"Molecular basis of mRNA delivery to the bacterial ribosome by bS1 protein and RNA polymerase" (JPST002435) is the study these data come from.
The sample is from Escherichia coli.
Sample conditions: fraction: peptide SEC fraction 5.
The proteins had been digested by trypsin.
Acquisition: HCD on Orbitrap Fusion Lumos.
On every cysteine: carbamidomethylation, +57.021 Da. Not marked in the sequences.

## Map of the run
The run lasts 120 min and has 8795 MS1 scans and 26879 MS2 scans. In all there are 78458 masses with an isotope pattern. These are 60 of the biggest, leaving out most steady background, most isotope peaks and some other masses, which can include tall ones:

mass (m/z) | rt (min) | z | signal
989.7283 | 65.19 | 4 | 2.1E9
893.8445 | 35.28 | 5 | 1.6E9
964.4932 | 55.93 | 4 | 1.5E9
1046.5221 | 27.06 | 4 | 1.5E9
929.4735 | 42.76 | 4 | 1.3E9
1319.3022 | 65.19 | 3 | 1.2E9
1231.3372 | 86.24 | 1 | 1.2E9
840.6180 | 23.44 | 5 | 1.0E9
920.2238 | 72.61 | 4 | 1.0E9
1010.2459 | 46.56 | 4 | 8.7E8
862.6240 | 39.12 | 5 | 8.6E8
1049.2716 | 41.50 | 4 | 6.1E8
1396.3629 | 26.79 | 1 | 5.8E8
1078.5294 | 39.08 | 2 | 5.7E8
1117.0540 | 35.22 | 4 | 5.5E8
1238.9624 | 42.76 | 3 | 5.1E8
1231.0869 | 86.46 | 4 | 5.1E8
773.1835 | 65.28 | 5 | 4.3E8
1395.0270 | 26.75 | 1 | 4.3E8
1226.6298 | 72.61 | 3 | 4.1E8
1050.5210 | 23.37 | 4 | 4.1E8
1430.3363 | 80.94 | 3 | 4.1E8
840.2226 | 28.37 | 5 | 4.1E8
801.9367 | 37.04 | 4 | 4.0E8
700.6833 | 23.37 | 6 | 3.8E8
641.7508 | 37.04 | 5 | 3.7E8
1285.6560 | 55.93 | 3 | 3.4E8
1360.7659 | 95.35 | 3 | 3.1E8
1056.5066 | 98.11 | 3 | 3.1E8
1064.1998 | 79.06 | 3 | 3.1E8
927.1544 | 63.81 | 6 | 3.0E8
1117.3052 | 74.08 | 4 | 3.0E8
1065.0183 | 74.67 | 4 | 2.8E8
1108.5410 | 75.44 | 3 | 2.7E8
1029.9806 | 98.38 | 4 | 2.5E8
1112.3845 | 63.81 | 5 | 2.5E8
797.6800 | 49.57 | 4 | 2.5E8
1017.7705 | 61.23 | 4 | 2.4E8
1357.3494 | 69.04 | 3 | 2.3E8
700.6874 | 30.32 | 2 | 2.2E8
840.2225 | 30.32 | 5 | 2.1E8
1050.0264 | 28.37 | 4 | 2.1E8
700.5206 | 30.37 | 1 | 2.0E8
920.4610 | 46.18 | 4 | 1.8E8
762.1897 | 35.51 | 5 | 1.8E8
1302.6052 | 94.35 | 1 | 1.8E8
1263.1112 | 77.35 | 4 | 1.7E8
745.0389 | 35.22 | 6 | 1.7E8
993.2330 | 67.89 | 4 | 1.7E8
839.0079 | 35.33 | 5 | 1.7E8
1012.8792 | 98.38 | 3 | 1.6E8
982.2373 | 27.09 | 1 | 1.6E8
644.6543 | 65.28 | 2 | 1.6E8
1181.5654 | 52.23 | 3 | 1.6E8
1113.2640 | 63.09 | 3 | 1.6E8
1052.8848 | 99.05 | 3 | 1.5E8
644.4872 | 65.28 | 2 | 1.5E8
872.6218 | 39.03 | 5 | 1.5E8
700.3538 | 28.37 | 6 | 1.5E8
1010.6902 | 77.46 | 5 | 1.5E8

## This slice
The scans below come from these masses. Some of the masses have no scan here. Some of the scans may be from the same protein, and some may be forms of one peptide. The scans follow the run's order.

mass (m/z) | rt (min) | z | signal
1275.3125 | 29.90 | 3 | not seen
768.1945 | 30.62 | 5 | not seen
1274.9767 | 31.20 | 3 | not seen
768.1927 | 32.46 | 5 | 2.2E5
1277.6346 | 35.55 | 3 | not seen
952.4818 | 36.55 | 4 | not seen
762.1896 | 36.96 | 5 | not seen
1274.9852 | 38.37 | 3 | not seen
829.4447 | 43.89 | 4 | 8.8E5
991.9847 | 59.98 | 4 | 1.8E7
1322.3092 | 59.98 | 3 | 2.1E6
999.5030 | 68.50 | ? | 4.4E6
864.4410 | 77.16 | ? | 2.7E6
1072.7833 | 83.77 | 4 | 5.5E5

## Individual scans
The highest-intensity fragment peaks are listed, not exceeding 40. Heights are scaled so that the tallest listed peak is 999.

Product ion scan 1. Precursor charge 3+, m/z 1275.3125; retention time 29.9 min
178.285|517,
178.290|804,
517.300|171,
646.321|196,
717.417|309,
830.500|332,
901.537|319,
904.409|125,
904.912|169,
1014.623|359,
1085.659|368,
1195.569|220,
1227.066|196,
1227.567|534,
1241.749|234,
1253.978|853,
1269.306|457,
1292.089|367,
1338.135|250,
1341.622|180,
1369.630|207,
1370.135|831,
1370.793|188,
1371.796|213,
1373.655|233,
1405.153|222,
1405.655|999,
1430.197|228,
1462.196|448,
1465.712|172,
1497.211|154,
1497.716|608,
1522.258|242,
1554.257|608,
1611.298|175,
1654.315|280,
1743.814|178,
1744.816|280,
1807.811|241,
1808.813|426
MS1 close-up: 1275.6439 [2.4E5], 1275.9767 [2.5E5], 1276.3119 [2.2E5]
Best hit: KTSSLSILAIAGVEPYQEKPGEEYM(ox)N(deam)EAQLAHFR
Assignment confidence: possible
Not ruled out: KTSSLSILAIAGVEPYQEKPGEEYM(ox)NEAQ(deam)LAHFR [unlikely]
Too few site-determining ions to place the modification firmly.
Protein: RNA polymerase-binding transcription factor DksA (dksA, P0ABS3), if the peptide is right
Matched peaks (first sequence):
517.300	b5
646.321	int PYQEK
717.417	b7
830.500	b8
901.537	b9
904.912	y15++
1014.623	b10
1085.659	b11
1195.569	y20-CH4SO++
1227.567	y20++
1241.749	b13
1253.978	prec-CH4SO+++
1269.306	prec-H2O+++
1292.089	y21++
1338.135	y23-CH4SO++
1341.622	y22++
1370.135	y23++
1370.793	b14
1371.796	b14 13C
1373.655	y24-CH4SO++
1405.655	y24++
1430.197	y25-CH4SO++
1462.196	y25++
1465.712	y26-CH4SO++
1497.716	y26++
1522.258	y27-CH4SO++
1554.257	y27++
1654.315	y29++
1744.816	y15-CH4SO
1808.813	y15

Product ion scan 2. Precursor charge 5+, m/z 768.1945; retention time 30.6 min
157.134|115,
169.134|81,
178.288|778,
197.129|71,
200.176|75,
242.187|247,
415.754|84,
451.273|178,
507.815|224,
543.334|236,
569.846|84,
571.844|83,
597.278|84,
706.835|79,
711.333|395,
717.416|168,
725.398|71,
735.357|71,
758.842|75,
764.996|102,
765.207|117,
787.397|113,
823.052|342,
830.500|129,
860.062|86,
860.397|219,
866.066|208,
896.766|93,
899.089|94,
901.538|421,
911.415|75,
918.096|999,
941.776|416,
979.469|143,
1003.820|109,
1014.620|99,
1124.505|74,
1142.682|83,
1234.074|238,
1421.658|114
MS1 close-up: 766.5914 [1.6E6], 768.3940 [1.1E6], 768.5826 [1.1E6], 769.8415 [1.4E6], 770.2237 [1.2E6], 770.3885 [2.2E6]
Best hit: KTSSLSILAIAGVEPYQEKPGEEYM(ox)NE(me)AQLAHFR
Assignment confidence: unlikely
Not ruled out: KTSSLSILAIAGVEPYQEKPGE(me)EYM(ox)NEAQLAHFR [unlikely]; KTSSLSILAIAGVEPYQEKPGEE(me)YM(ox)NEAQLAHFR [unlikely]
Too few site-determining ions to place the modification firmly.
Protein: RNA polymerase-binding transcription factor DksA (dksA, P0ABS3), if the peptide is right
Matched peaks (first sequence):
415.754	b8++
451.273	b9++
507.815	b10++
543.334	b11++
571.844	b12++
717.416	b7
823.052	y20+++
830.500	b8
866.066	y21+++
899.089	y22+++
901.538	b9
911.415	y15++
918.096	y23+++
941.776	y24+++
979.469	y25+++
1014.620	b10
1142.682	b12
1234.074	y20++

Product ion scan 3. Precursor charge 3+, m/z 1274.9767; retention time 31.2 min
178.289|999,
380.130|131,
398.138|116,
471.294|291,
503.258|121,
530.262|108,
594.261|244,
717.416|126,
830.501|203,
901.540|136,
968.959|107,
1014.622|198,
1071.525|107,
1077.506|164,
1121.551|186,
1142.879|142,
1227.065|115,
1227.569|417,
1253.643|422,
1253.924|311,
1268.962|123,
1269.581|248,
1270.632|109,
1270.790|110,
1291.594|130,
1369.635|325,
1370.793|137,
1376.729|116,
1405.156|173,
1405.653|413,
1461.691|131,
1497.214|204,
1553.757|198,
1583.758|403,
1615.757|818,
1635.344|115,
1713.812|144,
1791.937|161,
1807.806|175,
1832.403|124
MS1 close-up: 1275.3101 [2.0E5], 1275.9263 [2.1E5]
Best hit: KTSSLSILAIAGVEPYQEKPGEEYM(ox)NEAQLAHFR
Assignment confidence: possible
Protein: RNA polymerase-binding transcription factor DksA (dksA, P0ABS3), if the peptide is right
Matched peaks:
717.416	b7
830.501	b8
901.540	b9
1014.622	b10
1227.065	y20++
1253.643	prec-CH4SO+++
1268.962	prec-H2O+++
1291.594	y21++
1369.635	y23++
1370.793	b14
1405.156	y24++
1405.653	y24++ 13C
1461.691	y25++
1497.214	y26++
1553.757	y27++
1807.806	y15

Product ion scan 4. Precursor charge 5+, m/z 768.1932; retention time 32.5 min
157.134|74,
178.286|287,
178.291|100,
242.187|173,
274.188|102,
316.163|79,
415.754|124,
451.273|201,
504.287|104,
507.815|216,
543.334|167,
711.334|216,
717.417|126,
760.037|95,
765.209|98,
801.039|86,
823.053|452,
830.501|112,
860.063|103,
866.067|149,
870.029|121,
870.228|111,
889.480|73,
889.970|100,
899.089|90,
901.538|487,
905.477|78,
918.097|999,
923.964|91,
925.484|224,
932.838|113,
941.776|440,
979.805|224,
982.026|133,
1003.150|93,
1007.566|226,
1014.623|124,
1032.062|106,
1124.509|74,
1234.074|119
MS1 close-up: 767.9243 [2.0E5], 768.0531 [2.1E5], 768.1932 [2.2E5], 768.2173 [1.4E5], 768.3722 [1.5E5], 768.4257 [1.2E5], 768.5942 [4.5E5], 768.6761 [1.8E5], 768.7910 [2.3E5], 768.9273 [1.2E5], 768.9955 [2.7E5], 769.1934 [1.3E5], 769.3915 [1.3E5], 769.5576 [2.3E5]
Best hit: KTSSLSILAIAGVEPYQEKPGE(me)EYM(ox)NEAQLAHFR
Assignment confidence: unlikely
Not ruled out: KTSSLSILAIAGVEPYQEKPGEE(me)YM(ox)NEAQLAHFR [unlikely]; KTSSLSILAIAGVEPYQEKPGEEYM(ox)NE(me)AQLAHFR [unlikely]; KTSSLSILAIAGVEPYQE(me)KPGEEYM(ox)NEAQLAHFR [unlikely]
Too few site-determining ions to place the modification firmly.
Protein: RNA polymerase-binding transcription factor DksA (dksA, P0ABS3), if the peptide is right
Matched peaks (first sequence):
415.754	b8++
451.273	b9++
507.815	b10++
543.334	b11++
717.417	b7
823.053	y20+++
830.501	b8
866.067	y21+++
899.089	y22+++
901.538	b9
918.097	y23+++
941.776	y24+++
1003.150	y26+++
1014.623	b10
1234.074	y20++

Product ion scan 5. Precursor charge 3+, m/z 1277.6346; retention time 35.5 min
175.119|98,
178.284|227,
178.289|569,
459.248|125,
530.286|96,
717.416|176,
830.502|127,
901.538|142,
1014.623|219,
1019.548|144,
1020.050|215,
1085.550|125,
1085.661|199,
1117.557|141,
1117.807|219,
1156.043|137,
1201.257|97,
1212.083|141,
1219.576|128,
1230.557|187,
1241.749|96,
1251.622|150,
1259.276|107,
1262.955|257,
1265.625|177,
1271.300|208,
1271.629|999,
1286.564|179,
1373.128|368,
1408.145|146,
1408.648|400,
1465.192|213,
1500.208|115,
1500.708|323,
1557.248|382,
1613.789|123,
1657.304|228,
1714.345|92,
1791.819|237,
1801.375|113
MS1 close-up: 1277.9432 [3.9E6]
Best hit: KTSSLSILAIAGVEPYQEKPGEEYMNEAQLAHFR and an aluminium ion in place of three protons (+23.958 Da), position not fixed by the fragments
Assignment confidence: possible
Protein: RNA polymerase-binding transcription factor DksA (dksA, P0ABS3), if the peptide is right
Matched peaks:
175.119	y1
459.248	y3
530.286	y4
717.416	b7
830.502	b8
901.538	b9
1014.623	b10
1085.550	y9
1085.661	b11
1201.257	y32+++
1241.749	b13
1271.629	prec-H2O+++
1286.564	y21-H2O++
1714.345	y30++
1791.819	y15
1801.375	y32++

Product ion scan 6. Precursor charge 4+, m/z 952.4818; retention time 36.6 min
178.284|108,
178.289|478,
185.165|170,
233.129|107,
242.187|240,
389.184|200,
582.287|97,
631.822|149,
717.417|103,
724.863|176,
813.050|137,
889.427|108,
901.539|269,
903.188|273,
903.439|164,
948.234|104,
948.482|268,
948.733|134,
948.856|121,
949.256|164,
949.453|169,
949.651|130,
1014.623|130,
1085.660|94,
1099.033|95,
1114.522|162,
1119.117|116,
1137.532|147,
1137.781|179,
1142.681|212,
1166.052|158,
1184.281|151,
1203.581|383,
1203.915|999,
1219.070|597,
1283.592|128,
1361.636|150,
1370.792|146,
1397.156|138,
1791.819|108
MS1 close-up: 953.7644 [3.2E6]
Best hit: KTSSLSILAIAGVEPYQEKPGEEYMNEAQLAHFR
Assignment confidence: possible
Protein: RNA polymerase-binding transcription factor DksA (dksA, P0ABS3), if the peptide is right
Matched peaks:
389.184	int PYQ
717.417	b7
813.050	y20+++
901.539	b9
948.234	prec-NH3++++
948.482	prec-NH3++++ 13C
948.733	prec-NH3++++ 13C2
1014.623	b10
1085.660	b11
1142.681	b12
1219.070	y20++
1283.592	y21++
1361.636	y23++
1370.792	b14
1397.156	y24++
1791.819	y15

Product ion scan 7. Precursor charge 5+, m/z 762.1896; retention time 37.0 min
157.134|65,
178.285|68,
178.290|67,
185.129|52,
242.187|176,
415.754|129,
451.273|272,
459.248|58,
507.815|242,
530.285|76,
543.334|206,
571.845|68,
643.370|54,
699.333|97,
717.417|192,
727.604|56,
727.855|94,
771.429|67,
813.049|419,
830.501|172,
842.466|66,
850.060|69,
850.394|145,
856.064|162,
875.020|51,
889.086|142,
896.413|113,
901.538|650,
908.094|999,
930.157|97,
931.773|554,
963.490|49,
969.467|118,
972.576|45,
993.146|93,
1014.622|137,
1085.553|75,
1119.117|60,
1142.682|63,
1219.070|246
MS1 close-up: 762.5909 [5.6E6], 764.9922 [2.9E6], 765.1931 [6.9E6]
Best hit: KTSSLSILAIAGVEPYQEKPGEEYMNEAQLAHFR
Assignment confidence: probable
Protein: RNA polymerase-binding transcription factor DksA (dksA, P0ABS3)
Matched peaks:
157.134	int LA-CO
185.129	int LA
415.754	b8++
451.273	b9++
459.248	y3
507.815	b10++
530.285	y4
543.334	b11++
571.845	b12++
643.370	y5
717.417	b7
771.429	y6
813.049	y20+++
830.501	b8
842.466	y7
856.064	y21+++
889.086	y22+++
896.413	y15++
901.538	b9
908.094	y23+++
931.773	y24+++
969.467	y25+++
993.146	y26+++
1014.622	b10
1085.553	y9
1142.682	b12
1219.070	y20++

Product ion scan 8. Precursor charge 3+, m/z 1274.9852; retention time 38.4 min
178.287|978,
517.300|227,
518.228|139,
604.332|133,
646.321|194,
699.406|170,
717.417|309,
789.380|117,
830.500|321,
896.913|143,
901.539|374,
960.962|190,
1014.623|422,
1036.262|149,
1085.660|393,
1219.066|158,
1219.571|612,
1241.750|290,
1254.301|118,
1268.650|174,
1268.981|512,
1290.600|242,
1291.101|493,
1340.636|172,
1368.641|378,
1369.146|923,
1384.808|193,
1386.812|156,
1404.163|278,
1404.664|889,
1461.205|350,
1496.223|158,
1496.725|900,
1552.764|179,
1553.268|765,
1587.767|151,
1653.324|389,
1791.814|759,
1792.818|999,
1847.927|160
Against scan 7, the neutral mass is about 16.02 Da heavier. Shared peaks include that scan's b7, b8, b9 and b10.
Best hit: KTSSLSILAIAGVEPYQEKPGEEYM(ox)NEAQLAHFR
Assignment confidence: probable
Protein: RNA polymerase-binding transcription factor DksA (dksA, P0ABS3)
Matched peaks:
517.300	b5
518.228	int EPYQ
604.332	b6
646.321	int PYQEK
699.406	b7-H2O
717.417	b7
830.500	b8
901.539	b9
1014.623	b10
1085.660	b11
1241.750	b13
1268.981	prec-H2O+++
1847.927	y33++

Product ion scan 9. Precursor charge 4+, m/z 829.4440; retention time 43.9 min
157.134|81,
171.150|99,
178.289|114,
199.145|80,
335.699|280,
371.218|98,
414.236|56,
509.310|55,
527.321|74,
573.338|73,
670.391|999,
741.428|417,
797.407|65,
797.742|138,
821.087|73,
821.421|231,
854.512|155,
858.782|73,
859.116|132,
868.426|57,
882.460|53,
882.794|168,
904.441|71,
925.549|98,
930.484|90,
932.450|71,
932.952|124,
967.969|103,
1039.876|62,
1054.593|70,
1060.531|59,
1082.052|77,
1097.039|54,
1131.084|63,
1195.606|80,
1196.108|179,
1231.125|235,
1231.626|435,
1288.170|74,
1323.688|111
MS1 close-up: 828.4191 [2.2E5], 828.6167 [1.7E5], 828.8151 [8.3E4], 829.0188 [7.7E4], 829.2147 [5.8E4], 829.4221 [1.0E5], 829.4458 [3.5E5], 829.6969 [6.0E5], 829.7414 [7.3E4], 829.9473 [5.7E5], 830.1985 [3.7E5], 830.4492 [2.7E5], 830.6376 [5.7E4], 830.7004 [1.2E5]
Best hit: VVNTLGAPIDGKGPLDHDGFSAVEAIAPGVIER
Assignment confidence: probable
Protein: ATP synthase subunit alpha (atpA, P0ABB2)
Matched peaks:
171.150	a2
199.145	b2
335.699	y6++
371.218	y7++
414.236	b4
509.310	b5-H2O
527.321	b5
573.338	y5
670.391	y6
741.428	y7
797.407	b24+++
797.742	b24+++ 13C
821.087	b25+++
854.512	y8
858.782	b26+++
859.116	b26+++ 13C
882.460	b27+++
925.549	y9
1054.593	y10
1131.084	b23++
1195.606	b24++
1196.108	b24++ 13C
1231.125	b25++
1231.626	b25++ 13C

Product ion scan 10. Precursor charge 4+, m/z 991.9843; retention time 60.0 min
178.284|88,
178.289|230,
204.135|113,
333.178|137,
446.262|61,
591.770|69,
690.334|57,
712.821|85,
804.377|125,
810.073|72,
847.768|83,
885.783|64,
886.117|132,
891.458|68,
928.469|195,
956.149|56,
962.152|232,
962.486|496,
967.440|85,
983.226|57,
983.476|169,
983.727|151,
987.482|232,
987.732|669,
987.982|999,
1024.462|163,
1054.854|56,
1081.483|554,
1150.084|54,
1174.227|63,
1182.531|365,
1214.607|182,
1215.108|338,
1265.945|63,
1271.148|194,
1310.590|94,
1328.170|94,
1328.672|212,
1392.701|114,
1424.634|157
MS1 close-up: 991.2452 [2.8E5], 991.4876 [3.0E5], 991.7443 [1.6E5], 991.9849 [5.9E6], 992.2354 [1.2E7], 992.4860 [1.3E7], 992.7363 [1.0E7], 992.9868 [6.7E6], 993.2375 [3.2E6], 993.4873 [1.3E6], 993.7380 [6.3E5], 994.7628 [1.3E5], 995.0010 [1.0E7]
Best hit: IGSFEAALLAYVDRDHAPLMQEINQTGGYNDEIEGK
Assignment confidence: probable
Protein: ATP synthase subunit alpha (atpA, P0ABB2)
Matched peaks:
204.135	y2
333.178	y3
446.262	y4
591.770	y11++
690.334	y6
712.821	y13++
804.377	y7
810.073	b22+++
847.768	b23+++
885.783	b24+++
886.117	b24+++ 13C
928.469	b25+++
962.152	b26+++
962.486	b26+++ 13C
967.440	y8
987.482	prec-H2O++++
987.732	prec-NH3++++
987.982	prec-NH3++++ 13C
1024.462	y9
1081.483	y10
1150.084	b21++
1182.531	y11
1214.607	b22++
1215.108	b22++ 13C
1271.148	b23++
1310.590	y12
1328.170	b24++
1328.672	b24++ 13C
1424.634	y13

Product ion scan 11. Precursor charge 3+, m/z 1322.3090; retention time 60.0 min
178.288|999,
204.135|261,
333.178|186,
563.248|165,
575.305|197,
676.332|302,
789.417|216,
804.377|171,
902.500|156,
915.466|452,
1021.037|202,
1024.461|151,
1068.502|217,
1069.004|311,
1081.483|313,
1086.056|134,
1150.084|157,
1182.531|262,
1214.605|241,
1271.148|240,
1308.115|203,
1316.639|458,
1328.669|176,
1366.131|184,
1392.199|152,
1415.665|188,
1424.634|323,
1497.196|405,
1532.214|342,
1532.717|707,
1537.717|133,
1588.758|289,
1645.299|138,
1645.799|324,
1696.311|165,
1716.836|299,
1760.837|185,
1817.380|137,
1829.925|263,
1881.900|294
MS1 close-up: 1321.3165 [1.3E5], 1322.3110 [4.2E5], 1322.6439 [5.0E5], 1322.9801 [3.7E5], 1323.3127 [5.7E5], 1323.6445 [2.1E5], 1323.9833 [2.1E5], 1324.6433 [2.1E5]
Same neutral mass as scan 10, in a different charge state and at about the same time. Recurring here: that scan's b23++, y2, y3, y7, y9, y10, y11 and y13.
Best hit: IGSFEAALLAYVDRDHAPLMQEINQTGGYNDEIEGK
Assignment confidence: probable
Protein: ATP synthase subunit alpha (atpA, P0ABB2)
Matched peaks:
204.135	y2
333.178	y3
575.305	y5
676.332	b7
789.417	b8
804.377	y7
902.500	b9
915.466	b17++
1024.461	y9
1068.502	y19++
1069.004	y19++ 13C
1081.483	y10
1086.056	b20++
1150.084	b21++
1182.531	y11
1214.605	b22++
1271.148	b23++
1308.115	y23++
1316.639	prec-NH3+++
1392.199	b25++
1424.634	y13
1532.214	y27++
1532.717	y27++ 13C
1537.717	y14
1588.758	y28++
1645.299	y29++
1645.799	y29++ 13C
1829.925	b17

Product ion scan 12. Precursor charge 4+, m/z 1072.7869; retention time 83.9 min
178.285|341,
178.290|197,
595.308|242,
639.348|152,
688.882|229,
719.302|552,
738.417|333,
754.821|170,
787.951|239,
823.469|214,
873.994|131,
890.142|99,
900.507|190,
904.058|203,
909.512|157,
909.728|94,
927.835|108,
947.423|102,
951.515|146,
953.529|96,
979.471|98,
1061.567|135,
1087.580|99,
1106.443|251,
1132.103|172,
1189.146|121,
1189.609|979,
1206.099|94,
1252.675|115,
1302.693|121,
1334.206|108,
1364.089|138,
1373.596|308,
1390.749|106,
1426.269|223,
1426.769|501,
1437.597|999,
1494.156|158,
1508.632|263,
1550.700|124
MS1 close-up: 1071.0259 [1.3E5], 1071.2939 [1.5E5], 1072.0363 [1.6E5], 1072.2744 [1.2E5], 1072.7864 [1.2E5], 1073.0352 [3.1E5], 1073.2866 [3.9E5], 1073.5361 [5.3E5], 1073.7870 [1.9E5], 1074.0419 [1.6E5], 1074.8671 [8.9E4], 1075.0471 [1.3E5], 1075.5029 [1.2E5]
Best hit: KLEEHGALANTIVVVATASESAALQYLAPYAGCAM(ox)GEYFR
Assignment confidence: probable
Protein: ATP synthase subunit alpha (atpA, P0ABB2)
Matched peaks:
639.348	b12++
688.882	b13++
719.302	y12++
738.417	b14++
754.821	y13++
787.951	b15++
823.469	b16++
873.994	b17++
900.507	b18-H2O++
909.512	b18++
1061.567	b31+++
1087.580	b22-H2O++
1106.443	y9
1132.103	b23++
1252.675	b25++
1334.206	b26++
1373.596	y12-CH4SO
1390.749	b27++
1426.269	b28++
1426.769	b28++ 13C
1437.597	y12
1508.632	y13

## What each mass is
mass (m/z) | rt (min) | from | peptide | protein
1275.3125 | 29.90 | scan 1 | KTSSLSILAIAGVEPYQEKPGEEYM(ox)N(deam)EAQLAHFR (only a guess) | dksA, if the peptide is right
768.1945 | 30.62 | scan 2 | KTSSLSILAIAGVEPYQEKPGEEYM(ox)NE(me)AQLAHFR (only a guess) | dksA, if the peptide is right
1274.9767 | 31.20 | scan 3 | KTSSLSILAIAGVEPYQEKPGEEYM(ox)NEAQLAHFR (uncertain) | dksA, if the peptide is right
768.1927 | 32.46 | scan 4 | KTSSLSILAIAGVEPYQEKPGE(me)EYM(ox)NEAQLAHFR (only a guess) | dksA, if the peptide is right
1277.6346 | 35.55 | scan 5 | KTSSLSILAIAGVEPYQEKPGEEYMNEAQLAHFR, carrying an aluminium ion in place of three protons (+23.958 Da) at an undetermined site (only a guess) | dksA, if the peptide is right
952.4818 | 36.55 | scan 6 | KTSSLSILAIAGVEPYQEKPGEEYMNEAQLAHFR (uncertain) | dksA, if the peptide is right
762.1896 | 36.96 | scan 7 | KTSSLSILAIAGVEPYQEKPGEEYMNEAQLAHFR | dksA
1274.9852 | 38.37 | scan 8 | KTSSLSILAIAGVEPYQEKPGEEYM(ox)NEAQLAHFR | dksA
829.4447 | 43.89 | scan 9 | VVNTLGAPIDGKGPLDHDGFSAVEAIAPGVIER | atpA
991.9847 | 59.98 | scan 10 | IGSFEAALLAYVDRDHAPLMQEINQTGGYNDEIEGK | atpA
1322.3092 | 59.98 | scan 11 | IGSFEAALLAYVDRDHAPLMQEINQTGGYNDEIEGK | atpA
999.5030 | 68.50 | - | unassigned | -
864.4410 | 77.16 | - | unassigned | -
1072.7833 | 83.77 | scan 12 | KLEEHGALANTIVVVATASESAALQYLAPYAGCAM(ox)GEYFR | atpA

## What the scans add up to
- Scans 9, 10, 11 and 12: 3 peptides of ATP synthase subunit alpha (atpA, P0ABB2). These scans cover residues 107-139, 211-250 and 464-499 of its 513 residues.